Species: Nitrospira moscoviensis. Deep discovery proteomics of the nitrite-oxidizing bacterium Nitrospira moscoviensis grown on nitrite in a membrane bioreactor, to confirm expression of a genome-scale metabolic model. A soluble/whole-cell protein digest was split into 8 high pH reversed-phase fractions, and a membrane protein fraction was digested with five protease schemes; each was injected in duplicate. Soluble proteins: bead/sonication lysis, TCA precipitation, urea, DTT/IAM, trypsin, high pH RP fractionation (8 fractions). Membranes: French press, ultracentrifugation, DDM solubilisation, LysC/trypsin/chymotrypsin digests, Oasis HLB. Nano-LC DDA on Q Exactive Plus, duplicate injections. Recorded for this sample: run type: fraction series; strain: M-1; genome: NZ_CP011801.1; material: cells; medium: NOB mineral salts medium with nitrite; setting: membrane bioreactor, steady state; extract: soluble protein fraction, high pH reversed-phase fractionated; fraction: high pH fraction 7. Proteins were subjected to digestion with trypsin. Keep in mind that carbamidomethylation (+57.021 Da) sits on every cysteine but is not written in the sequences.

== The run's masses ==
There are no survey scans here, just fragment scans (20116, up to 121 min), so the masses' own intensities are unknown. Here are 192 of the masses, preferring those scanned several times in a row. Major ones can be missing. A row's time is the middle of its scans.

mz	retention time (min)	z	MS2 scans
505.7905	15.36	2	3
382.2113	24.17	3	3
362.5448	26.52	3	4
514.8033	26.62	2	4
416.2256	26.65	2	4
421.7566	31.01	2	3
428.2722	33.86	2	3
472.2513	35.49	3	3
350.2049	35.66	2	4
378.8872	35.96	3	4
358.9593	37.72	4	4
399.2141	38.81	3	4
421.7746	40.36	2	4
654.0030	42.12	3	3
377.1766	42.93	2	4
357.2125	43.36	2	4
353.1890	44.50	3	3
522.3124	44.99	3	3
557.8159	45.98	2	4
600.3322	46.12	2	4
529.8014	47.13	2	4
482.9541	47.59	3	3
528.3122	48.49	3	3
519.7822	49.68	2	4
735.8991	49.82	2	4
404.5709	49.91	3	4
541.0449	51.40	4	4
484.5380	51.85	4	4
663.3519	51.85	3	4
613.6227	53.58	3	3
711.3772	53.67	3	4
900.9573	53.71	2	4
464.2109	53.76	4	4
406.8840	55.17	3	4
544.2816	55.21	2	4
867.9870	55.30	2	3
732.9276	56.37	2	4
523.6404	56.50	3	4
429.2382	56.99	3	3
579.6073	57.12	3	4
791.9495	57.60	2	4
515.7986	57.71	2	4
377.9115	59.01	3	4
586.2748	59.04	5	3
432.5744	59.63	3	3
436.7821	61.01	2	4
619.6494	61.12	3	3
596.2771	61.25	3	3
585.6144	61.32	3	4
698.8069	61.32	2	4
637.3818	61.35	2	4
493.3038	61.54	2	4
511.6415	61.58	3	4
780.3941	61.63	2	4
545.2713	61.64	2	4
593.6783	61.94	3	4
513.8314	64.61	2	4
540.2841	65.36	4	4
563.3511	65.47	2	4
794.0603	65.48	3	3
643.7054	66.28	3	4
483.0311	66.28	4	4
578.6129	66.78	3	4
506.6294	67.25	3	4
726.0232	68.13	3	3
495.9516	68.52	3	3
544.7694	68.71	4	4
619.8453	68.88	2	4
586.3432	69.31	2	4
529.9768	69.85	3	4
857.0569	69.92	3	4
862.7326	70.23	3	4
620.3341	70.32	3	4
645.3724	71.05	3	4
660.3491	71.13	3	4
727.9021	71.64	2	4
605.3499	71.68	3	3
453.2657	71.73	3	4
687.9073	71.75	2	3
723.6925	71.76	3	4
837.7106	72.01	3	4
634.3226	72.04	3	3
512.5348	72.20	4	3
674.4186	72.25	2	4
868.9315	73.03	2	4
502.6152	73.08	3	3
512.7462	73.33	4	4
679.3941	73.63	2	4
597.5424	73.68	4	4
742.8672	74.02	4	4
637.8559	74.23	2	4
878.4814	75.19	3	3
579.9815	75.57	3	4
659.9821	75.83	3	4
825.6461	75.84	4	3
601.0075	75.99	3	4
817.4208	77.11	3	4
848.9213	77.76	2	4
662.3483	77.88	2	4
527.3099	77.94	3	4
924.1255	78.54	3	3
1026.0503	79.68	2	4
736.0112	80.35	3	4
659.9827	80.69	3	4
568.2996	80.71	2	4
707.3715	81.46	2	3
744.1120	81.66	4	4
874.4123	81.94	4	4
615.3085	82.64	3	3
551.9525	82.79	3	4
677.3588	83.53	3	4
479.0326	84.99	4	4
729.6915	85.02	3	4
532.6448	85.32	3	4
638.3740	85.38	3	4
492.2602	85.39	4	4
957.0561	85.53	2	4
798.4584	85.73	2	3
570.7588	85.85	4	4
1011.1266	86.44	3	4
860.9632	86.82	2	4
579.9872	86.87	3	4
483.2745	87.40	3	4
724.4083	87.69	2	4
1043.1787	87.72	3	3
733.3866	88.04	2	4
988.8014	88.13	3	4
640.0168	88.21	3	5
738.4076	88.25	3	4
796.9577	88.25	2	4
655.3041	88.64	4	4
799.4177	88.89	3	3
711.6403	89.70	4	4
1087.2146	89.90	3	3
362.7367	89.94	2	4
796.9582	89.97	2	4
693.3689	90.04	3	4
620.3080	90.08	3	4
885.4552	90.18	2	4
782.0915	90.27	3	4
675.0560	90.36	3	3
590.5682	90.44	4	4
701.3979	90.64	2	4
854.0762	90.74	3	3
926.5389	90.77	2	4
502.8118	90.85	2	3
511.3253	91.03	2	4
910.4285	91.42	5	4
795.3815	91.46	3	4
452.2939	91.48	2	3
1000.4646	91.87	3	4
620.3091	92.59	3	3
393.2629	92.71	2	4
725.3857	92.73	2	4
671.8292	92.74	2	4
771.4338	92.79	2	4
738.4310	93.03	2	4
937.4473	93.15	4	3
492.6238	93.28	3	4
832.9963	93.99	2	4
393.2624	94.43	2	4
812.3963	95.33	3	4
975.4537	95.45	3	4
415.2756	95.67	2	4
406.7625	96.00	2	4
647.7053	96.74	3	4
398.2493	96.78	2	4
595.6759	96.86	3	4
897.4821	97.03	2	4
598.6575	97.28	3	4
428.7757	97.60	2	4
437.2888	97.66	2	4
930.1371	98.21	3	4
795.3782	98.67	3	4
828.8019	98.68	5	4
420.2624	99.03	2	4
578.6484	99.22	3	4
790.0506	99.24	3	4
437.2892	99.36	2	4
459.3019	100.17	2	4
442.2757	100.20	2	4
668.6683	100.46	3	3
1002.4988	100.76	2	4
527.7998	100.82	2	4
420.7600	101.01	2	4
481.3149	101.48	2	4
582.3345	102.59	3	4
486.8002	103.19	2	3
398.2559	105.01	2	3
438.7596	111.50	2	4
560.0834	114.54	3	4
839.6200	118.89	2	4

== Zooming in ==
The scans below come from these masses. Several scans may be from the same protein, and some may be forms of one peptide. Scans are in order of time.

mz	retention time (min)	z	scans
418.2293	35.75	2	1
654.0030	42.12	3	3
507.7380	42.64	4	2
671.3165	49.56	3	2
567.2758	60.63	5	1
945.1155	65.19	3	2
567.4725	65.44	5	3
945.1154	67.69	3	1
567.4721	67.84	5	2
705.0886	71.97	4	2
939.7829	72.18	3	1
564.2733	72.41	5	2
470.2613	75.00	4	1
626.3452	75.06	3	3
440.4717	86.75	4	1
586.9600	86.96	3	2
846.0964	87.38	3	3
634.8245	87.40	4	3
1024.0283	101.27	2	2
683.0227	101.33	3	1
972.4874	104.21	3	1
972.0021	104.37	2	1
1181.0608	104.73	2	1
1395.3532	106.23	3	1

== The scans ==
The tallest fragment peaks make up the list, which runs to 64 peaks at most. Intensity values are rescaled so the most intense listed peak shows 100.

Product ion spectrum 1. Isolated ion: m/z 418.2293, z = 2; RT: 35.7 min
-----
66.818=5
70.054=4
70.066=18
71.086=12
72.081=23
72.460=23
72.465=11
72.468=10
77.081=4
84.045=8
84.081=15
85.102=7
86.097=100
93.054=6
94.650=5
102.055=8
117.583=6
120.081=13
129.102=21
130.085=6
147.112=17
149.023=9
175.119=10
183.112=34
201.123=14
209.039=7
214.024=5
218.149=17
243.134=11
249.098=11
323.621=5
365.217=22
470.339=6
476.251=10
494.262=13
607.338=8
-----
Fragment assignments: y1 +K at 147.112; y2 +A at 218.149; y3 +F at 365.217; y4 +E at 494.262; y5 +L at 607.338; y1-H2O at 129.102; y1-NH3 at 130.085; y4-H2O at 476.251; a1 at 102.055; a2 at 201.123; internal LE at 243.134; imm(V) at 72.081; imm(E-H2O) at 84.045; imm(K-NH3) at 84.081; imm(L/I) at 86.097; imm(F) at 120.081
ID: EVLEFAK
Conf.: near certain, 99%
From: Glutamine synthetase (glnA, A0A0K2G9R8)

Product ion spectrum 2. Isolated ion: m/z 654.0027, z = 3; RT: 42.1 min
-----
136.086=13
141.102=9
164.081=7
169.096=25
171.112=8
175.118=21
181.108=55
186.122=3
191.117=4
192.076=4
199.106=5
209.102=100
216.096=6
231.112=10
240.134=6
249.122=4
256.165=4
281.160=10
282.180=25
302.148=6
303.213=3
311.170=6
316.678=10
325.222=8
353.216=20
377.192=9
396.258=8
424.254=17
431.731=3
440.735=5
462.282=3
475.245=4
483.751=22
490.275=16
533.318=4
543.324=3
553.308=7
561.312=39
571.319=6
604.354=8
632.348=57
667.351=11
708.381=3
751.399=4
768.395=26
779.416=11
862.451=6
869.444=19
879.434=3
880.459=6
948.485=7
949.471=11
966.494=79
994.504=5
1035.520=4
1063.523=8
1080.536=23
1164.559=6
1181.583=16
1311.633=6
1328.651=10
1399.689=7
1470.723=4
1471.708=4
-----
Fragment assignments: y1 +R at 175.118; y2 +K at 303.213; y4 +SY at 553.308; y5 +N at 667.351; y6 +T at 768.395; y7 +T at 869.444; y8 +P at 966.494; y8(2+) at 483.751; y9 +N at 1080.536; y10 +T at 1181.583; y11 +F at 1328.651; y12 +A at 1399.689; y13 +A at 1470.723; b2 +HA at 209.102; b4 +PA at 377.192; b5 +L at 490.275; b6 +A at 561.312; b6(2+) at 281.160; b7 +A at 632.348; b7(2+) at 316.678; b8 +F at 779.416; b9 +T at 880.459; b9(2+) at 440.735; b10 +N at 994.504; y8-H2O at 948.485; y8-NH3 at 949.471; y10-NH3 at 1164.559; y11-NH3 at 1311.633; b9-H2O at 862.451; b9-H2O(2+) at 431.731; a2 at 181.108; a5 at 462.282; a6 at 533.318; a7 at 604.354; internal AP-CO at 141.102; internal AP at 169.096; internal PT-CO at 171.112; internal PT at 199.106; internal TN at 216.096; internal FT-H2O at 231.112; internal APA at 240.134; internal FT at 249.122; internal ALA at 256.165; internal PAL at 282.180; internal APAL at 353.216; internal PALAA at 424.254; internal PALAAF at 571.319
ID: HAPALAAFTNPTTNSYKR
Conf.: near certain, 99%
From: Glutamine synthetase (glnA, A0A0K2G9R8)

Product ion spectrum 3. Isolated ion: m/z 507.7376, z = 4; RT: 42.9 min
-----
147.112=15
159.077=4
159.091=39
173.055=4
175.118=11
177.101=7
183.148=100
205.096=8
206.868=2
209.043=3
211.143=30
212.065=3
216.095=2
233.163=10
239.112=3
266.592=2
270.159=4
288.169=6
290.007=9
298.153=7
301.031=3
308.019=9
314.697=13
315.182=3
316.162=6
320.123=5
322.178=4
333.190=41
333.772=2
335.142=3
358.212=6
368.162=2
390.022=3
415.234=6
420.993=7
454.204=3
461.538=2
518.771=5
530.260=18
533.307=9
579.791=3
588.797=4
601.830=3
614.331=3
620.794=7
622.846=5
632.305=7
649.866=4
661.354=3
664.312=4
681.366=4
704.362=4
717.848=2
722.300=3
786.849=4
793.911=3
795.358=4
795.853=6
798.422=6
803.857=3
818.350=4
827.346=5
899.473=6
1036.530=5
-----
Fragment assignments: y1 +K at 147.112; y2 +W at 333.190; y4 +SI at 533.307; y6 +HQ at 798.422; y7 +T at 899.473; y8 +H at 1036.530; y8(2+) at 518.771; y10(2+) +GM(+15.99) at 620.794; y11(2+) +S at 664.312; b2 +PI at 211.143; b3 +F at 358.212; b4 +G at 415.234; b5 +D at 530.260; y2-H2O at 315.182; y2-NH3 at 316.162; y5-H2O(2+) at 322.178; y10-CH4SO(2+) at 588.797; y15-NH3(2+) at 827.346; a2 at 183.148; internal GD at 173.055; internal FG-CO at 177.101; internal FG at 205.096; internal HT at 239.112; internal FGD at 320.123; internal THQS at 454.204; imm(W) at 159.091
ID: PIFGDNGSGM(+15.99)HTHQSIWK
Conf.: near certain, 99%
From: Glutamine synthetase (glnA, A0A0K2G9R8)

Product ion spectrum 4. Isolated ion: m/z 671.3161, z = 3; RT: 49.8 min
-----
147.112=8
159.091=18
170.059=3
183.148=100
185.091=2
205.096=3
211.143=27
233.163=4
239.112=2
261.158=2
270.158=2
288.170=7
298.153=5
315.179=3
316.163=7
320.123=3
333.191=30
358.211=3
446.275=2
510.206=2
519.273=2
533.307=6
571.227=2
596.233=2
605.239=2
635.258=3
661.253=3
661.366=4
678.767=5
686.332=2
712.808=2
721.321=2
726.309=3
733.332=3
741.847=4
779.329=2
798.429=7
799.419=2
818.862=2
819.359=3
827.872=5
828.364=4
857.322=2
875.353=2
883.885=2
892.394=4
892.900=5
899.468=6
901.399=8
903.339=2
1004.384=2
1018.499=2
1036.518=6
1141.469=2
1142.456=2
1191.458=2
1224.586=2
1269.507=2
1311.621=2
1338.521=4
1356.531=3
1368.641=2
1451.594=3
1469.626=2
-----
Against scan 3, the neutral mass is about 15.99 Da lighter. Shared peaks include scan 3's b2, b3, y1, y2, y4, y6, y7 and y8.
Fragment assignments: y1 +K at 147.112; y2 +W at 333.191; y3 +I at 446.275; y4 +S at 533.307; y5 +Q at 661.366; y6 +H at 798.429; y7 +T at 899.468; y8 +H at 1036.518; y10 +GM at 1224.586; y11 +S at 1311.621; y12 +G at 1368.641; y13(2+) +N at 741.847; y15(2+) +GD at 827.872; y16(2+) +F at 901.399; b2 +PI at 211.143; b3 +F at 358.211; y2-H2O at 315.179; y2-NH3 at 316.163; y13-NH3(2+) at 733.332; y15-H2O(2+) at 818.862; y15-NH3(2+) at 819.359; y16-H2O(2+) at 892.394; y16-NH3(2+) at 892.900; a2 at 183.148; internal FG at 205.096; internal IF-CO at 233.163; internal HT at 239.112; internal IF at 261.158; internal FGD at 320.123; imm(W) at 159.091
ID: PIFGDNGSGMHTHQSIWK
Conf.: near certain, 99%
From: Glutamine synthetase (glnA, A0A0K2G9R8)

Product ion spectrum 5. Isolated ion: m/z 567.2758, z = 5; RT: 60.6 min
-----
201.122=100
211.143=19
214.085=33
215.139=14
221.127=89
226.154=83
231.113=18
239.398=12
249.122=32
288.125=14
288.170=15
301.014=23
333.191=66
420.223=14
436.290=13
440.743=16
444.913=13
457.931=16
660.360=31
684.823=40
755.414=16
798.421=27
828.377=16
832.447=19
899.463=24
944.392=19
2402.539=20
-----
Compared with scan 3, this peptide measures about 804.42 Da heavier. The peaks in common include scan 3's y2, y6 and y7.
Fragment assignments: y2 +WK at 333.191; y6 at 798.421; y7 +T at 899.463; y12(2+) at 684.823; b2 +TV at 201.122; internal PKPI at 436.290
ID: TVTFM(+15.99)PKPIFGDNGSGMHTHQSIWK
Conf.: toss-up, 55%
From: Glutamine synthetase (glnA, A0A0K2G9R8), if the peptide is right

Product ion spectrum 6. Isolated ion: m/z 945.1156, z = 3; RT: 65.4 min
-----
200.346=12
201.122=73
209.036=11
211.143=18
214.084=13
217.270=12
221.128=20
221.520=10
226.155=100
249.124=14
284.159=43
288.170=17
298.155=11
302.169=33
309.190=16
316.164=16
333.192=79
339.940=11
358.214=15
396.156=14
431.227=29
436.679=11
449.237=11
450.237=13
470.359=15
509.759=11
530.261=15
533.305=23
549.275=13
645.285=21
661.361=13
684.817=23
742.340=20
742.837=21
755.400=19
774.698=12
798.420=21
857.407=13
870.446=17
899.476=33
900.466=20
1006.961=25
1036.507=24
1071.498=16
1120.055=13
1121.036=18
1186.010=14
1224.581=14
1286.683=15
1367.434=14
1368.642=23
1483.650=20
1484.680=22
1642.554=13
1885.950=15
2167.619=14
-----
Against scan 3, this peptide measures about 805.40 Da heavier. Recurring here: that scan's y2, y4, y6 and y7.
Fragment assignments: y2 +WK at 333.192; y4 +SI at 533.305; y5 +Q at 661.361; y6 +H at 798.420; y7 +T at 899.476; y7(2+) at 450.237; y10 +GMH at 1224.581; y12 +GS at 1368.642; y12(2+) at 684.817; y13 +N(+0.98) at 1483.650; y13(2+) at 742.340; y18(2+) at 1006.961; b2 +TV at 201.122; b3 +T at 302.169; b4 +F at 449.237; y2-NH3 at 316.164; y8-H2O(2+) at 509.759; b3-H2O at 284.159; b4-H2O at 431.227; b8-H2O at 900.466; b22-NH3(2+) at 1186.010; internal PI at 211.143; internal TF-CO at 221.128; internal PK at 226.155; internal TF at 249.124; internal TFM(+15.99) at 396.156; internal PIFGD at 530.261; internal PIFGDN(+0.98) at 645.285; y13(2+)+i at 742.837
ID: TVTFM(+15.99)PKPIFGDN(+0.98)GSGMHTHQSIWK
Conf.: very likely, 90%
From: Glutamine synthetase (glnA, A0A0K2G9R8)

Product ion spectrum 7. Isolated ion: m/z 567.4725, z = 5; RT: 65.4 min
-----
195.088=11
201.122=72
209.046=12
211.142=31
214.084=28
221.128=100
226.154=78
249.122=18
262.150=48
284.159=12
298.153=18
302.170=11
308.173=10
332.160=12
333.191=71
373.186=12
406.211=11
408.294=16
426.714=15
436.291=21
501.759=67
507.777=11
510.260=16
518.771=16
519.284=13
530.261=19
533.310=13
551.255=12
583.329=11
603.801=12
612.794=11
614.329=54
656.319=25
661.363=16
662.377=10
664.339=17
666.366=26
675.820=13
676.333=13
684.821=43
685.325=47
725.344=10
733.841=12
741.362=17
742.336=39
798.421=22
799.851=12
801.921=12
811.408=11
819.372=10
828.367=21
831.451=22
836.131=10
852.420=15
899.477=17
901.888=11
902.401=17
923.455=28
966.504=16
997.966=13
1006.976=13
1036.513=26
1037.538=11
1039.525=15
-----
The same neutral mass as scan 6, at another charge and at about the same time. The peaks in common include that scan's y2, y4, y5, y6, y7, y12(2+), y13(2+) and y18(2+).
Fragment assignments: y2 +WK at 333.191; y4 +SI at 533.310; y5 +Q at 661.363; y6 +H at 798.421; y7 +T at 899.477; y8 +H at 1036.513; y8(2+) at 518.771; y10(2+) +GM at 612.794; y11(2+) +S at 656.319; y12(2+) +G at 684.821; y13(2+) +N(+0.98) at 742.336; y14(2+) +D at 799.851; y15(2+) +G at 828.367; y16(2+) +F at 901.888; y18(2+) +PI at 1006.976; b2 +TV at 201.122; b3 +T at 302.170; y8-NH3(2+) at 510.260; y10-H2O(2+) at 603.801; y12-H2O(2+) at 675.820; y13-NH3(2+) at 733.841; y15-H2O(2+) at 819.372; y18-H2O(2+) at 997.966; b3-H2O at 284.159; b9-NH3(2+) at 507.777; internal M(+15.99)PK at 373.186; internal PKPI at 436.291; internal PIFGD at 530.261; y12(2+)+i at 685.325
ID: TVTFM(+15.99)PKPIFGDN(+0.98)GSGMHTHQSIWK
Conf.: near certain, 98%
From: Glutamine synthetase (glnA, A0A0K2G9R8)

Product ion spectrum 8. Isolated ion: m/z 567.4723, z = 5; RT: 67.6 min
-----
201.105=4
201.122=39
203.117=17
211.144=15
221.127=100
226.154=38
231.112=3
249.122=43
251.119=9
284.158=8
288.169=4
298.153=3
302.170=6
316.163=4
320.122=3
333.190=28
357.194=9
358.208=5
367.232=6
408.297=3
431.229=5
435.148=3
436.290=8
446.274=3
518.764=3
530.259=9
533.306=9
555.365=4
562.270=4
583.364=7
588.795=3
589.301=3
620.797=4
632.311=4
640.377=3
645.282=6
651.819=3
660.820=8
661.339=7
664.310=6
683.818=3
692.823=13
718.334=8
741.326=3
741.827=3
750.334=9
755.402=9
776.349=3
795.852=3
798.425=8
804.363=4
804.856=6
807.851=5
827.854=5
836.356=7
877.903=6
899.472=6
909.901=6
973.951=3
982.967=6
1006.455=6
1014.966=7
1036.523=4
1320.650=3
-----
Same neutral mass as scan 6, at another charge, but 2 min later. A modification may sit on another residue here, which would move the fragments between the two sites. Recurring here: that scan's b2, b3, y2, y4, y6 and y7.
Fragment assignments: y2 +WK at 333.190; y3 +I at 446.274; y4 +S at 533.306; y6 +HQ at 798.425; y7 +T at 899.472; y8 +H at 1036.523; y8(2+) at 518.764; y10(2+) +GM(+15.99) at 620.797; y11(2+) +S at 664.310; y12(2+) +G at 692.823; y13(2+) +N(+0.98) at 750.334; y14(2+) +D at 807.851; y15(2+) +G at 836.356; y16(2+) +F at 909.901; y18(2+) +PI at 1014.966; b2 +TV at 201.122; b3 +T at 302.170; y2-NH3 at 316.163; y10-CH4SO(2+) at 588.795; y11-CH4SO(2+) at 632.311; y12-CH4SO(2+) at 660.820; y12-H2O(2+) at 683.818; y13-CH4SO(2+) at 718.334; y13-H2O(2+) at 741.326; y13-NH3(2+) at 741.827; y15-CH4SO(2+) at 804.363; y15-NH3(2+) at 827.854; y18-CH4SO(2+) at 982.967; y18-NH3(2+) at 1006.455; b3-H2O at 284.158; b4-H2O at 431.229; b5-H2O at 562.270; internal FGD at 320.122; internal MPK at 357.194; internal PIF at 358.208; internal FGDN(+0.98) at 435.148; internal PKPI at 436.290; internal PIFGD at 530.259; internal PKPIFG at 640.377; internal PIFGDN(+0.98) at 645.282; y10-CH4SO(2+)+i at 589.301
ID: TVTFMPKPIFGDN(+0.98)GSGM(+15.99)HTHQSIWK
Conf.: near certain, 99%
From: Glutamine synthetase (glnA, A0A0K2G9R8)

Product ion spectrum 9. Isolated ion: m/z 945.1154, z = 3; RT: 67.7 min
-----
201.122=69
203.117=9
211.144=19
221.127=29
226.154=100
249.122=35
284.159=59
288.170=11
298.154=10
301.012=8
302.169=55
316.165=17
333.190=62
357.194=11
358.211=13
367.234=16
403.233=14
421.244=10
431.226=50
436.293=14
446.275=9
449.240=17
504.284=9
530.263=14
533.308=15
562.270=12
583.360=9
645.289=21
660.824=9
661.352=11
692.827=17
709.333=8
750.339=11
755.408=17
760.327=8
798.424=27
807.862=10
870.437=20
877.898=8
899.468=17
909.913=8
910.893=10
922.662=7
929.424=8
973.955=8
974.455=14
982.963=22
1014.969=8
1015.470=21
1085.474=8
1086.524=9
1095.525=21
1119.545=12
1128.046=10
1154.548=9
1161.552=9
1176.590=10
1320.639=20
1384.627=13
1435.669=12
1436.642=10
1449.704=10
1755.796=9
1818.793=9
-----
Same precursor as scan 6, but 2 min later. A modification may sit on another residue here, which would move the fragments between the two sites. Recurring here: that scan's b2, b3, b4, y2, y4, y6 and y7.
Fragment assignments: y2 +WK at 333.190; y3 +I at 446.275; y4 +S at 533.308; y6 +HQ at 798.424; y7 +T at 899.468; y12 at 1384.627; y12(2+) at 692.827; y13(2+) +N(+0.98) at 750.339; y14(2+) +D at 807.862; y16 +FG at 1818.793; y16(2+) at 909.913; y18(2+) +PI at 1014.969; b2 +TV at 201.122; b3 +T at 302.169; b4 +F at 449.240; b13 at 1449.704; y2-NH3 at 316.165; y10-CH4SO at 1176.590; y12-CH4SO at 1320.639; y12-CH4SO(2+) at 660.824; y13-CH4SO at 1435.669; y16-CH4SO(2+) at 877.898; y18-CH4SO(2+) at 982.963; b3-H2O at 284.159; b4-H2O at 431.226; b5-H2O at 562.270; a4 at 421.244; internal PI at 211.144; internal TF-CO at 221.127; internal PK at 226.154; internal TF at 249.122; internal MPK at 357.194; internal PIF at 358.211; internal PKPI at 436.293; internal PIFGD at 530.263; internal PKPIF at 583.360; internal PIFGDN(+0.98) at 645.289
ID: TVTFMPKPIFGDN(+0.98)GSGM(+15.99)HTHQSIWK
Conf.: near certain, 98%
From: Glutamine synthetase (glnA, A0A0K2G9R8)

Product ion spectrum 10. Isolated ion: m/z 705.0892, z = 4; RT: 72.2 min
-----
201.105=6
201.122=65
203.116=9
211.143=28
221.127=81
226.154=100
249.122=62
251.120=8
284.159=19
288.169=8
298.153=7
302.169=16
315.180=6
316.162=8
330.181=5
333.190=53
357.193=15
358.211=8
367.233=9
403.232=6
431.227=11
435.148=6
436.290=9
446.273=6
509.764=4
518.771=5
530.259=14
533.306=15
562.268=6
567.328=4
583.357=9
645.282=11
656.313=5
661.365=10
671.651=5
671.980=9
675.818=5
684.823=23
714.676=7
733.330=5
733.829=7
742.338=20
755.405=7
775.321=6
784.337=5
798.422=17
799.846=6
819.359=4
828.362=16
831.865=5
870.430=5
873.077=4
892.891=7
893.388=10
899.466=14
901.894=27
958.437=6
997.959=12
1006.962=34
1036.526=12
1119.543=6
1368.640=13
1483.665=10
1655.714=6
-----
Compared with scan 9, this peptide measures about 16.00 Da lighter. The peaks in common include that scan's b2, b3, y2, y3, y4, y6 and y7. Moved by the same mass, divided by the ion's charge: scan 9's y12 to 1368.640, y12(2+) to 684.823, y13(2+) to 742.338, y14(2+) to 799.846, y16(2+) to 901.894.
Fragment assignments: y2 +WK at 333.190; y3 +I at 446.273; y4 +S at 533.306; y5 +Q at 661.365; y6 +H at 798.422; y7 +T at 899.466; y8 +H at 1036.526; y8(2+) at 518.771; y11(2+) +SGM at 656.313; y12 +G at 1368.640; y12(2+) at 684.823; y13 +N(+0.98) at 1483.665; y13(2+) at 742.338; y14(2+) +D at 799.846; y15 +G at 1655.714; y15(2+) at 828.362; y16(2+) +F at 901.894; y17(2+) +I at 958.437; y18(2+) +P at 1006.962; y18(3+) at 671.651; y20(2+) +PK at 1119.543; y23(3+) +TFM at 873.077; b2 +TV at 201.122; b3 +T at 302.169; y2-H2O at 315.180; y2-NH3 at 316.162; y8-H2O(2+) at 509.764; y12-H2O(2+) at 675.818; y13-H2O(2+) at 733.330; y13-NH3(2+) at 733.829; y15-H2O(2+) at 819.359; y16-H2O(2+) at 892.891; y16-NH3(2+) at 893.388; y18-H2O(2+) at 997.959; b3-H2O at 284.159; b4-H2O at 431.227; b5-H2O at 562.268; internal PI at 211.143; internal TF-CO at 221.127; internal PK at 226.154; internal TF at 249.122; internal MPK at 357.193; internal PIF at 358.211; internal FGDN(+0.98) at 435.148; internal PKPI at 436.290; internal PIFGD at 530.259; internal PKPIF at 583.357; internal PIFGDN(+0.98) at 645.282; y18(3+)+i at 671.980
ID: TVTFMPKPIFGDN(+0.98)GSGMHTHQSIWK
Conf.: near certain, 99%
From: Glutamine synthetase (glnA, A0A0K2G9R8)

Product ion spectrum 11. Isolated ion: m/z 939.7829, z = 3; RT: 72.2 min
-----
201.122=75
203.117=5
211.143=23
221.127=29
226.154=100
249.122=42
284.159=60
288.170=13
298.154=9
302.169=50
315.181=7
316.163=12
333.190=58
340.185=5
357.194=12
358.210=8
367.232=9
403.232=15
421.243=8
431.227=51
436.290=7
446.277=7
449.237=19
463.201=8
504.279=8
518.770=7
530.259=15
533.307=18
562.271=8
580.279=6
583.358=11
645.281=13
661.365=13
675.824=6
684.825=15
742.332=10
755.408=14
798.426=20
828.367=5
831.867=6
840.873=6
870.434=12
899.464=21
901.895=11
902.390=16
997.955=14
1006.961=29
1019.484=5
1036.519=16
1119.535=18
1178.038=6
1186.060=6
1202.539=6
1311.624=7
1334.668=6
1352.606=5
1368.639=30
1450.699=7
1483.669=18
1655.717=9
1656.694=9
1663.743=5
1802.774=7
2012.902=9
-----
The same neutral mass as scan 10, in a different charge state and at about the same time. Shared peaks include that scan's y12(2+), y13, y13(2+), y15, y15(2+), y16(2+), y18(2+) and y20(2+).
Fragment assignments: y2 +WK at 333.190; y3 +I at 446.277; y4 +S at 533.307; y5 +Q at 661.365; y6 +H at 798.426; y7 +T at 899.464; y8 +H at 1036.519; y8(2+) at 518.770; y11 +SGM at 1311.624; y12 +G at 1368.639; y12(2+) at 684.825; y13 +N(+0.98) at 1483.669; y13(2+) at 742.332; y15 +GD at 1655.717; y15(2+) at 828.367; y16 +F at 1802.774; y16(2+) at 901.895; y18 +PI at 2012.902; y18(2+) at 1006.961; y20(2+) +PK at 1119.535; b2 +TV at 201.122; b3 +T at 302.169; b4 +F at 449.237; b5 +M at 580.279; b12 at 1334.668; y2-H2O at 315.181; y2-NH3 at 316.163; y12-H2O(2+) at 675.824; y18-H2O(2+) at 997.955; b3-H2O at 284.159; b4-H2O at 431.227; b5-H2O at 562.271; b22-NH3(2+) at 1178.038; a4 at 421.243; internal PI at 211.143; internal TF-CO at 221.127; internal PK at 226.154; internal TF at 249.122; internal MPK at 357.194; internal PIF at 358.210; internal PKPI at 436.290; internal PIFGD at 530.259; internal PKPIF at 583.358; internal PIFGDN(+0.98) at 645.281; y16(2+)+i at 902.390
ID: TVTFMPKPIFGDN(+0.98)GSGMHTHQSIWK
Conf.: near certain, 99%
From: Glutamine synthetase (glnA, A0A0K2G9R8)

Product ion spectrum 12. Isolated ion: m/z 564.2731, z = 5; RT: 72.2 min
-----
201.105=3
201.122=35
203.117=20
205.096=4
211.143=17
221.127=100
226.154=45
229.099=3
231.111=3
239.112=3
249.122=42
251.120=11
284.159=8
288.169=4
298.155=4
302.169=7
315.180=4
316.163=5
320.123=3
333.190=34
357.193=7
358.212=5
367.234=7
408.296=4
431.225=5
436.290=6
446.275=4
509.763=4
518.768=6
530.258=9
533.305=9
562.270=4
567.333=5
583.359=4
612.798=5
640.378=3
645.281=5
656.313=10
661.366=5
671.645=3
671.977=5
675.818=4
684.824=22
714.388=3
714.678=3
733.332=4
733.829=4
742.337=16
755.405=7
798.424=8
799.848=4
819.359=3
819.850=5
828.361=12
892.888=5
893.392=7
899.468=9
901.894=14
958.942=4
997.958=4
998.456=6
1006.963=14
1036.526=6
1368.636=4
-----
The same neutral mass as scan 10, in a different charge state and at about the same time. The peaks in common include that scan's y12, y12(2+), y13(2+), y14(2+), y15(2+), y16(2+), y18(2+) and y18(3+).
Fragment assignments: y2 +WK at 333.190; y3 +I at 446.275; y4 +S at 533.305; y5 +Q at 661.366; y6 +H at 798.424; y7 +T at 899.468; y8 +H at 1036.526; y8(2+) at 518.768; y10(2+) +GM at 612.798; y11(2+) +S at 656.313; y12 +G at 1368.636; y12(2+) at 684.824; y13(2+) +N(+0.98) at 742.337; y14(2+) +D at 799.848; y15(2+) +G at 828.361; y16(2+) +F at 901.894; y18(2+) +PI at 1006.963; y18(3+) at 671.645; b2 +TV at 201.122; b3 +T at 302.169; y2-H2O at 315.180; y2-NH3 at 316.163; y8-H2O(2+) at 509.763; y12-H2O(2+) at 675.818; y13-H2O(2+) at 733.332; y13-NH3(2+) at 733.829; y15-H2O(2+) at 819.359; y15-NH3(2+) at 819.850; y16-H2O(2+) at 892.888; y18-H2O(2+) at 997.958; y18-NH3(2+) at 998.456; b3-H2O at 284.159; b4-H2O at 431.225; b5-H2O at 562.270; internal MP-CO at 201.105; internal FG at 205.096; internal PI at 211.143; internal TF-CO at 221.127; internal PK at 226.154; internal MP at 229.099; internal TF-H2O at 231.111; internal HT at 239.112; internal TF at 249.122; internal FGD at 320.123; internal MPK at 357.193; internal PIF at 358.212; internal PKPI at 436.290; internal PIFGD at 530.258; internal PKPIF at 583.359; internal PKPIFG at 640.378; internal PIFGDN(+0.98) at 645.281; y18(3+)+i at 671.977; y16-H2O(2+)+i at 893.392
ID: TVTFMPKPIFGDN(+0.98)GSGMHTHQSIWK
Conf.: near certain, 99%
From: Glutamine synthetase (glnA, A0A0K2G9R8)

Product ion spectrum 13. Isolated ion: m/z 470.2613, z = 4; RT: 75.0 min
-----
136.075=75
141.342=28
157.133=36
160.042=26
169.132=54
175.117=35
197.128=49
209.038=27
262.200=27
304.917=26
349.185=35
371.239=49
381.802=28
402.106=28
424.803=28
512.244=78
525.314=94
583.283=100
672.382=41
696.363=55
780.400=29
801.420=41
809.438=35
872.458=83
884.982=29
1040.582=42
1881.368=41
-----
Fragment assignments: y1 +R at 175.117; y3 +SS at 349.185; y4 +Y at 512.244; y5 +A at 583.283; y6 +L at 696.363; y7 +L at 809.438; b3 +RLT at 371.239; b5 +PG at 525.314; b6 +F at 672.382; b7 +E at 801.420; b8 +A at 872.458; internal PV-CO at 169.132; internal PV at 197.128; imm(Y) at 136.075
ID: RLTPGFEAPVLLAYSSR as its M+1 isotope
Conf.: near certain, 99%
From: Glutamine synthetase (glnA, A0A0K2G9R8)

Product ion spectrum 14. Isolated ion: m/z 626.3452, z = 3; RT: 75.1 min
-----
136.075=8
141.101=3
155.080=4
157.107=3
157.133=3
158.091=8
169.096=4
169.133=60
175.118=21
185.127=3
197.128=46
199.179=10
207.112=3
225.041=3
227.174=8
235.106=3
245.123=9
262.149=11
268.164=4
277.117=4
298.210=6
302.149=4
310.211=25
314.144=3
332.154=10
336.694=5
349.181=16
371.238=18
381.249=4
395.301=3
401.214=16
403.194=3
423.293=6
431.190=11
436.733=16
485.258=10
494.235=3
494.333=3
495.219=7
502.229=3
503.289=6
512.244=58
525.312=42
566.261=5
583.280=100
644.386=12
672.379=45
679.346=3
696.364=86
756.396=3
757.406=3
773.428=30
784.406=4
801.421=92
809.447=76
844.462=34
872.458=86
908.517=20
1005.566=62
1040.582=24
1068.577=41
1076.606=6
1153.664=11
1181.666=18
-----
Fragment assignments: y1 +R at 175.118; y2 +S at 262.149; y3 +S at 349.181; y4 +Y at 512.244; y5 +A at 583.280; y6 +L at 696.364; y7 +L at 809.447; y8 +V at 908.517; y9 +P at 1005.566; y9(2+) at 503.289; y10 +A at 1076.606; b3 +RLT at 371.238; b5 +PG at 525.312; b6 +F at 672.379; b6(2+) at 336.694; b7 +E at 801.421; b7(2+) at 401.214; b8 +A at 872.458; b8(2+) at 436.733; b9(2+) +P at 485.258; b10 +V at 1068.577; b11 +L at 1181.666; y1-H2O at 157.107; y1-NH3 at 158.091; y2-NH3 at 245.123; y3-NH3 at 332.154; y4-H2O at 494.235; y4-NH3 at 495.219; a6 at 644.386; a7 at 773.428; a8 at 844.462; a10 at 1040.582; a11 at 1153.664; internal AP-CO at 141.101; internal PG at 155.080; internal LA-CO at 157.133; internal AP at 169.096; internal PV-CO at 169.133; internal LA at 185.127; internal PV at 197.128; internal LL-CO at 199.179; internal AY-CO at 207.112; internal LL at 227.174; internal AY at 235.106; internal APV at 268.164; internal FE at 277.117; internal LLA at 298.210; internal PGF at 302.149; internal PVL at 310.211; internal APVL at 381.249; internal TPGF at 403.194; internal PVLL at 423.293; internal PGFE at 431.190; internal PVLLA at 494.333; internal PGFEA at 502.229; imm(Y) at 136.075
ID: RLTPGFEAPVLLAYSSR
Conf.: near certain, 99%
From: Glutamine synthetase (glnA, A0A0K2G9R8)

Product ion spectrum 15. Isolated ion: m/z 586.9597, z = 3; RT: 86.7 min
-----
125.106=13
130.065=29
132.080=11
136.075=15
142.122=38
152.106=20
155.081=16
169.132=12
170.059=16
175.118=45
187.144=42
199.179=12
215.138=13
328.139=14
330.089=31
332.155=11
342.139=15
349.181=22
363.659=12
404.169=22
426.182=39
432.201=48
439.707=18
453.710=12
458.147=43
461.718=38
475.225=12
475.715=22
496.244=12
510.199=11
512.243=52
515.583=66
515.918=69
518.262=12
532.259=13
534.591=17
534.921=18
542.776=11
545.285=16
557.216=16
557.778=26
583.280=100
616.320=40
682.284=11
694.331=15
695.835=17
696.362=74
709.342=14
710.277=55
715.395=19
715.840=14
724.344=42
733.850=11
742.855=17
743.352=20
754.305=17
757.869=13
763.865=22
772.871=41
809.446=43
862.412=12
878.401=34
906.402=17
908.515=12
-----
Against scan 14, this peptide measures about 118.16 Da lighter. Shared peaks include scan 14's y1, y3, y4, y5, y6, y7 and y8. Moved by the same mass: scan 14's b8 to 754.305 (b7 here).
Fragment assignments: y1 +R at 175.118; y3 +SS at 349.181; y4 +Y at 512.243; y5 +A at 583.280; y6 +L at 696.362; y7 +L at 809.446; y8 +V at 908.515; y12(2+) at 695.835; y13(2+) +G at 724.344; y14(2+) +P at 772.871; y14(3+) at 515.583; b2 +LT at 215.138; b7 at 754.305; y3-NH3 at 332.155; y14-H2O(2+) at 763.865; a2 at 187.144; imm(Y) at 136.075; y14(3+)+i at 515.918
ID: LTPGFEAPVLLAYSSR + a calcium ion in place of two protons (+37.947 Da) (site open)
Conf.: very likely, 90%
From: Glutamine synthetase (glnA, A0A0K2G9R8)

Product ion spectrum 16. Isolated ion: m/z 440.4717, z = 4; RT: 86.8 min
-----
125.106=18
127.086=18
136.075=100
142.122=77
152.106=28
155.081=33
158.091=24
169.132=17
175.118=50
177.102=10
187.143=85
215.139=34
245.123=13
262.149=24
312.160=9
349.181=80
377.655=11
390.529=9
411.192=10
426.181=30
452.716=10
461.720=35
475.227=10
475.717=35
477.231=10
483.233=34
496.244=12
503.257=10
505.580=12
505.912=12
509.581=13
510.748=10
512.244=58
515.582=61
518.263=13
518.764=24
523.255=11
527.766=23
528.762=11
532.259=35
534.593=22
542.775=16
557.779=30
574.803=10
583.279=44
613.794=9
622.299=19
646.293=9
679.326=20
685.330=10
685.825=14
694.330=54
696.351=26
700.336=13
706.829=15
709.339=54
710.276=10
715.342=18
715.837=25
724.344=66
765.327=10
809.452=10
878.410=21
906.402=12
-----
The same neutral mass as scan 15, at another charge and at about the same time. The peaks in common include that scan's b2, y1, y3, y4, y5, y7 and y13(2+).
Fragment assignments: y1 +R at 175.118; y2 +S at 262.149; y3 +S at 349.181; y4 +Y at 512.244; y5 +A at 583.279; y7 +LL at 809.452; y11(2+) at 622.299; y13(2+) +GF at 724.344; b2 +LT at 215.139; y1-NH3 at 158.091; y2-NH3 at 245.123; y13-H2O(2+) at 715.342; y13-NH3(2+) at 715.837; a2 at 187.143; imm(Y) at 136.075
ID: LTPGFEAPVLLAYSSR with a calcium ion in place of two protons (+37.947 Da); the site is not settled
Conf.: very likely, 90%
From: Glutamine synthetase (glnA, A0A0K2G9R8)

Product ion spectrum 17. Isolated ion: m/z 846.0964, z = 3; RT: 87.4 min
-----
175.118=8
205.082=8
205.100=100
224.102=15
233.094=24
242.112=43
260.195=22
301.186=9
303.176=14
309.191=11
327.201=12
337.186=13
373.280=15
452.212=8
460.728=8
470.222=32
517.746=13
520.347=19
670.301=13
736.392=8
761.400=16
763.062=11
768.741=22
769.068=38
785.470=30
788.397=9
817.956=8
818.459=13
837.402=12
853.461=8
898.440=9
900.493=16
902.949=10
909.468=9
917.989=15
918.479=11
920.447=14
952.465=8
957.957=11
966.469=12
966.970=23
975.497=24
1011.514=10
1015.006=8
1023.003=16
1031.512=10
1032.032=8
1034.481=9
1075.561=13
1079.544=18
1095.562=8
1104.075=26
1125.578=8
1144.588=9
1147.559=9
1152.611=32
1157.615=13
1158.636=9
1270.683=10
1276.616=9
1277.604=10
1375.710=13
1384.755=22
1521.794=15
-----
Fragment assignments: y2 +LK at 260.195; y3 +L at 373.280; y4 +F at 520.347; y6 +HQ at 785.470; y7 +D at 900.493; y9 +EK at 1157.615; y11 +NL at 1384.755; y12 +H at 1521.794; y12(2+) at 761.400; y13(2+) +L at 817.956; y14(2+) +A at 853.461; y15(2+) +E at 917.989; y16(2+) +D at 975.497; y17(2+) +L at 1032.032; y18(2+) +S at 1075.561; y19(2+) +G at 1104.075; y20(2+) +P at 1152.611; b2 +TM at 233.094; y15-NH3(2+) at 909.468; y19-NH3(2+) at 1095.562; a2 at 205.100; internal PGS-H2O at 224.102; internal PGS at 242.112; internal PGSLD at 470.222; y13(2+)+i at 818.459
ID: TMPGSLDEALHNLEKDHQFLLK
Conf.: near certain, 99%
From: Glutamine synthetase (glnA, A0A0K2G9R8)

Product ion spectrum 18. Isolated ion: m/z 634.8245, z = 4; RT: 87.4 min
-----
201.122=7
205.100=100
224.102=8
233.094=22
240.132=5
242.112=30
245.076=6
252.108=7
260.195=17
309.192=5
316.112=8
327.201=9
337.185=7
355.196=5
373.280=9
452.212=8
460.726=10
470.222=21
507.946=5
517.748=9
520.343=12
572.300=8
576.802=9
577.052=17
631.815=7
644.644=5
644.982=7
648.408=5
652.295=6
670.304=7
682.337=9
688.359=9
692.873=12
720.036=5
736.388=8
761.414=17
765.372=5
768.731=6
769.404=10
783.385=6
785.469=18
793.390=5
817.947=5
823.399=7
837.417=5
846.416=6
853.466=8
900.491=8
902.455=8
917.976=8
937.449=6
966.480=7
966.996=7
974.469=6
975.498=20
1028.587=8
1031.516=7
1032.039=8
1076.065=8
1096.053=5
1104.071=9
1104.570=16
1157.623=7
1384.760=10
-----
Same neutral mass as scan 17, at another charge and at about the same time. The peaks in common include that scan's y11, y12(2+), y13(2+), y14(2+), y15(2+), y16(2+), y17(2+) and y19(2+).
Fragment assignments: y2 +LK at 260.195; y3 +L at 373.280; y4 +F at 520.343; y5 +Q at 648.408; y6 +H at 785.469; y7 +D at 900.491; y8 +K at 1028.587; y9 +E at 1157.623; y11 +NL at 1384.760; y11(2+) at 692.873; y12(2+) +H at 761.414; y12(3+) at 507.946; y13(2+) +L at 817.947; y14(2+) +A at 853.466; y15(2+) +E at 917.976; y16(2+) +D at 975.498; y17(2+) +L at 1032.039; y17(3+) at 688.359; y19(2+) +GS at 1104.071; y19(3+) at 736.388; y20(3+) +P at 768.731; y20(4+) at 576.802; b2 +TM at 233.094; y16-H2O(2+) at 966.480; y16-NH3(2+) at 966.996; a2 at 205.100; internal SL at 201.122; internal PGS-H2O at 224.102; internal PGS at 242.112; internal DE at 245.076; internal HN at 252.108; internal DEA at 316.112; internal PGSL at 355.196; internal PGSLD at 470.222; y20(4+)+i at 577.052; y19(2+)+i at 1104.570
ID: TMPGSLDEALHNLEKDHQFLLK
Conf.: near certain, 99%
From: Glutamine synthetase (glnA, A0A0K2G9R8)

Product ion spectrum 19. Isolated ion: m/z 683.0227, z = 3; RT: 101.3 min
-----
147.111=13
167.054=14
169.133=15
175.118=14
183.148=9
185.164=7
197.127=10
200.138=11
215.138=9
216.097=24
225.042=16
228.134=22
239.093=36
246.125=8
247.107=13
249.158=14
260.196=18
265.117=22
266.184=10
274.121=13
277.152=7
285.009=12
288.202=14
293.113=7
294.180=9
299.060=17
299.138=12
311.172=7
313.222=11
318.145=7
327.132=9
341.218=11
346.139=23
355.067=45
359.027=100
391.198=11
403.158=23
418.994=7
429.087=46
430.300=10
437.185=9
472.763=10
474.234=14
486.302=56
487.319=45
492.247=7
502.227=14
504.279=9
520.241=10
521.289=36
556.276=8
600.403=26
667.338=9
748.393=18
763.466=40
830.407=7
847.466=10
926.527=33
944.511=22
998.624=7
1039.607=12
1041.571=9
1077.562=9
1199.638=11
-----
Fragment assignments: y1 +K at 147.111; y2 +L at 260.196; y4 +GI at 430.300; y5 +G at 487.319; y6 +I at 600.403; y7 +Y at 763.466; y8 +Y at 926.527; y9 +L at 1039.607; y10 +C at 1199.638; b2 +EY at 293.113; b5 +AGV at 520.241; b3-H2O at 346.139; b4-H2O at 403.158; b5-H2O at 502.227; b8-H2O at 830.407; a2 at 265.117; internal AGV at 228.134; internal IGGI at 341.218; internal CLY at 437.185
ID: EYAGVSQLCLYYIGGILK
Conf.: near certain, 99%
From: Glutamine synthetase (glnA, A0A0K2G9R8)

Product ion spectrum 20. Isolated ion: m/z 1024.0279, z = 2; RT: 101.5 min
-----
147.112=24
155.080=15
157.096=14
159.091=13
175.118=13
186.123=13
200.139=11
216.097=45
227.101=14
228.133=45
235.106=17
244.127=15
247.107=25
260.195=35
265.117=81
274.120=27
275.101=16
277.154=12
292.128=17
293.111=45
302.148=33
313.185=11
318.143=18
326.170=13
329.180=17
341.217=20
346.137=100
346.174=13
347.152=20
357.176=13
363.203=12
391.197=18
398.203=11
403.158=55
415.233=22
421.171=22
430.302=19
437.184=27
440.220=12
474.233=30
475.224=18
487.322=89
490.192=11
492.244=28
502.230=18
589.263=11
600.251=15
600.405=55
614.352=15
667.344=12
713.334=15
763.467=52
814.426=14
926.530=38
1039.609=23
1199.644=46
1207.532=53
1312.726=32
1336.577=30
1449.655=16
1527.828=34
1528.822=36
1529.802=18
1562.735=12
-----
The same neutral mass as scan 19, in a different charge state and at about the same time. Shared peaks include that scan's y2, y4, y5, y6, y7, y8, y9 and y10.
Fragment assignments: y1 +K at 147.112; y2 +L at 260.195; y4 +GI at 430.302; y5 +G at 487.322; y6 +I at 600.405; y7 +Y at 763.467; y8 +Y at 926.530; y9 +L at 1039.609; y10 +C at 1199.644; y11 +L at 1312.726; y13 +SQ at 1527.828; b2 +EY at 293.111; b4 +AG at 421.171; b2-H2O at 275.101; b3-H2O at 346.137; b4-H2O at 403.158; b5-H2O at 502.230; b6-H2O at 589.263; a2 at 265.117; internal GV at 157.096; internal SQ at 216.097; internal AGV at 228.133; internal YA at 235.106; internal GVS at 244.127; internal LC at 274.120; internal LY at 277.154; internal YAG at 292.128; internal SQL at 329.180; internal IGGI at 341.217; internal YAGV at 391.197; internal CLY at 437.184; y13+i at 1528.822
ID: EYAGVSQLCLYYIGGILK
Conf.: near certain, 99%
From: Glutamine synthetase (glnA, A0A0K2G9R8)

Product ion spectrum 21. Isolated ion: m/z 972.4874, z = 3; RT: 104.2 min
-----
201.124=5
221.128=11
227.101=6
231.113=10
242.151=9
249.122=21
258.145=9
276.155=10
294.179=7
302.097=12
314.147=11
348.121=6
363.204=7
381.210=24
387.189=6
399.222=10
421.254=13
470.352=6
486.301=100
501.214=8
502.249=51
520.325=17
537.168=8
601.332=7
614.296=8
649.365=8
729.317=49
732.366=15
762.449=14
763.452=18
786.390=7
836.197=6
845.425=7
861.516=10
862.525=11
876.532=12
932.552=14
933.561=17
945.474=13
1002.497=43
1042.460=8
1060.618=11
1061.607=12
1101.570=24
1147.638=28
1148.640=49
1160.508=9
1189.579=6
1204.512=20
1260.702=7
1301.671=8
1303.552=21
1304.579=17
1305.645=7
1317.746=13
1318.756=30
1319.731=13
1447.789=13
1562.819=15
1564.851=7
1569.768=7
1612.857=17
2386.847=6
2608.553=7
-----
Fragment assignments: y4 at 486.301; y5 +D at 601.332; y6 +M at 732.366; y8 +NV at 945.474; y9 +G at 1002.497; y10 +V at 1101.570; y12 +SL at 1301.671; y15 +PTL at 1612.857; b5 at 501.214; b6 +L at 614.296; b7 +D at 729.317; b11 at 1204.512; b12 +V at 1303.552; a3 at 242.151; internal PTLS at 399.222
ID: PATACLDPFCAVPTLSLVGNVMDPITR
Conf.: very likely, 90%
From: Glutamine synthetase (glnA, A0A0K2G9R8)

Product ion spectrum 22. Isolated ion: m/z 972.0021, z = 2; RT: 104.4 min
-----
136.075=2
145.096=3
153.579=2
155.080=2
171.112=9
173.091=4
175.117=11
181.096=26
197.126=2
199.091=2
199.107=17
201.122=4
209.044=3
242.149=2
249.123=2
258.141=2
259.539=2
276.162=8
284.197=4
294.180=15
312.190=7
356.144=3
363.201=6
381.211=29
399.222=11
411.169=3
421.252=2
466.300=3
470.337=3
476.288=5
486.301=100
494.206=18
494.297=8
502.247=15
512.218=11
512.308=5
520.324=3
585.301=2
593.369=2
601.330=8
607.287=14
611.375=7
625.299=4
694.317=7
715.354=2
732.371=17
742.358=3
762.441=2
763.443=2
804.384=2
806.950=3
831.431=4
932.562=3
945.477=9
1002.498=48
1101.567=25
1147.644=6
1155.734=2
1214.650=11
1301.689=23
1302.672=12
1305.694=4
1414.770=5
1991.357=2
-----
Against scan 21, this peptide measures about 972.45 Da lighter. The peaks in common include that scan's y4, y5, y6, y8, y9, y10 and y12.
Fragment assignments: y1 +R at 175.117; y2 +T at 276.162; y4 +PI at 486.301; y5 +D at 601.330; y6 +M at 732.371; y7 +V at 831.431; y8 +N at 945.477; y9 +G at 1002.498; y10 +V at 1101.567; y11 +L at 1214.650; y12 +S at 1301.689; y13 +L at 1414.770; y15(2+) +PT at 806.950; y6-NH3 at 715.354; internal AV at 171.112; internal PT-H2O at 181.096; internal VP at 197.126; internal PT at 199.107; internal LS at 201.122; internal PTL-H2O at 294.180; internal PTL at 312.190; internal PTLS at 399.222; internal PTLSL at 512.308; internal PTLSLV at 611.375
ID: CAVPTLSLVGNVMDPITR
Conf.: near certain, 99%
From: Glutamine synthetase (glnA, A0A0K2G9R8)

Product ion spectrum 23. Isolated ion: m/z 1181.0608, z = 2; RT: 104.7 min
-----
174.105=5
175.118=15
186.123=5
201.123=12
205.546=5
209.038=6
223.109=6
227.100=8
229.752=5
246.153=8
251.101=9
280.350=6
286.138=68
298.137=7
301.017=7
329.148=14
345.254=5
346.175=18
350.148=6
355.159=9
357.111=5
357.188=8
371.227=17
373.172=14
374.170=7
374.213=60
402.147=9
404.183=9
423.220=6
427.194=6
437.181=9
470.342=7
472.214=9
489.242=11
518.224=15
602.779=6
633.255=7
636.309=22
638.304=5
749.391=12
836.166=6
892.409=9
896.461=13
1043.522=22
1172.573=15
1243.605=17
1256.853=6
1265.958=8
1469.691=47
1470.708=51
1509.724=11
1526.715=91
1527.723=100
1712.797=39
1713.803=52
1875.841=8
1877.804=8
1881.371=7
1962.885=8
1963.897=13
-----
Fragment assignments: y1 +R at 175.118; y2 +A at 246.153; y3 +Q at 374.213; y4 +D at 489.242; y5 +F at 636.309; y6 +I at 749.391; y7 +F at 896.461; y8 +F at 1043.522; y9 +E at 1172.573; y10 +A at 1243.605; y12 +PE at 1469.691; y13 +G at 1526.715; y14 +W at 1712.797; y15 +Y at 1875.841; y16 +S at 1962.885; b3 +LGD at 286.138; b8 at 892.409; y3-NH3 at 357.188; y4-NH3 at 472.214; internal IS at 201.123; internal SY-CO at 223.109; internal PE at 227.100; internal SY at 251.101; internal PEA at 298.137; internal YW at 350.148; internal GPEA at 355.159; internal GDIS at 373.172; internal SYW at 437.181; y13+i at 1527.723; y14+i at 1713.803; y16+i at 1963.897
ID: LGDISYWGPEAEFFIFDQAR
Conf.: near certain, 99%
From: Glutamine synthetase (glnA, A0A0K2G9R8)

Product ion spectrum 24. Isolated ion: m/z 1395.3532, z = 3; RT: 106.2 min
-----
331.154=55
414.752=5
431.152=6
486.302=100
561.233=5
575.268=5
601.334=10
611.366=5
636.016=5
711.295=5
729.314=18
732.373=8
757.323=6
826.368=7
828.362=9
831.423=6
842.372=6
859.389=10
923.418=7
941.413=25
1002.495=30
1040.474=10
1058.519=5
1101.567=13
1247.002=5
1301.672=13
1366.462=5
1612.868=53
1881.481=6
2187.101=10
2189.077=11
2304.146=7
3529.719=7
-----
Relative to scan 21, the neutral mass is about 1268.60 Da heavier. The peaks in common include scan 21's y4, y5, y6, y9, y10, y12 and y15.
Fragment assignments: y4 at 486.302; y5 +D at 601.334; y6 +M at 732.373; y7 +V at 831.423; y9 +GN at 1002.495; y10 +V at 1101.567; y12 +SL at 1301.672; y15 +PTL at 1612.868; y20 at 2187.101; b8 at 859.389; b8-NH3 at 842.372; internal NNSD at 431.152
ID: AINNSDMLVVPDPATACLDPFCAVPTLSLVGNVMDPITR
Conf.: very likely, 90%
From: Glutamine synthetase (glnA, A0A0K2G9R8)

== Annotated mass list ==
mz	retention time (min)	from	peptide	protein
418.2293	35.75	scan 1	EVLEFAK	glnA
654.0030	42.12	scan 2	HAPALAAFTNPTTNSYKR	glnA
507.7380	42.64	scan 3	PIFGDNGSGM(+15.99)HTHQSIWK	glnA
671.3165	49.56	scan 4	PIFGDNGSGMHTHQSIWK	glnA
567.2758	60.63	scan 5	TVTFM(+15.99)PKPIFGDNGSGMHTHQSIWK (uncertain)	glnA, if the peptide is right
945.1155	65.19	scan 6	TVTFM(+15.99)PKPIFGDN(+0.98)GSGMHTHQSIWK	glnA
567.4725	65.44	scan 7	TVTFM(+15.99)PKPIFGDN(+0.98)GSGMHTHQSIWK	glnA
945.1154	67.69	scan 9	TVTFMPKPIFGDN(+0.98)GSGM(+15.99)HTHQSIWK	glnA
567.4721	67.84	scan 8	TVTFMPKPIFGDN(+0.98)GSGM(+15.99)HTHQSIWK	glnA
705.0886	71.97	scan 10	TVTFMPKPIFGDN(+0.98)GSGMHTHQSIWK	glnA
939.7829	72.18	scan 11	TVTFMPKPIFGDN(+0.98)GSGMHTHQSIWK	glnA
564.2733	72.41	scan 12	TVTFMPKPIFGDN(+0.98)GSGMHTHQSIWK	glnA
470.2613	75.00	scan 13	RLTPGFEAPVLLAYSSR as its M+1 isotope	glnA
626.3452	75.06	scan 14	RLTPGFEAPVLLAYSSR	glnA
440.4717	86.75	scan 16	LTPGFEAPVLLAYSSR + a calcium ion in place of two protons (+37.947 Da) (site open)	glnA
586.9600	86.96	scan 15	LTPGFEAPVLLAYSSR and a calcium ion in place of two protons (+37.947 Da), position not fixed by the fragments	glnA
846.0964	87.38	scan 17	TMPGSLDEALHNLEKDHQFLLK	glnA
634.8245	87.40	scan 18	TMPGSLDEALHNLEKDHQFLLK	glnA
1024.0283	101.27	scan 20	EYAGVSQLCLYYIGGILK	glnA
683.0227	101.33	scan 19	EYAGVSQLCLYYIGGILK	glnA
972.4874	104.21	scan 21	PATACLDPFCAVPTLSLVGNVMDPITR	glnA
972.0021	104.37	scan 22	CAVPTLSLVGNVMDPITR	glnA
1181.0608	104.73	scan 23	LGDISYWGPEAEFFIFDQAR	glnA
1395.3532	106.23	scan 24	AINNSDMLVVPDPATACLDPFCAVPTLSLVGNVMDPITR	glnA

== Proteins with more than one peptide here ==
- Scans 1, 2, 3, 4, 6, 7, 8, 9, 10, 11, 12, 13, 14, 15, 16, 17, 18, 19, 20, 21, 22, 23 and 24: 12 peptides of Glutamine synthetase (glnA, A0A0K2G9R8). These scans cover residues 5-11, 60-98, 121-140, 251-275, 285-336 and 409-430 of its 469 residues. Scan 5 may belong here too.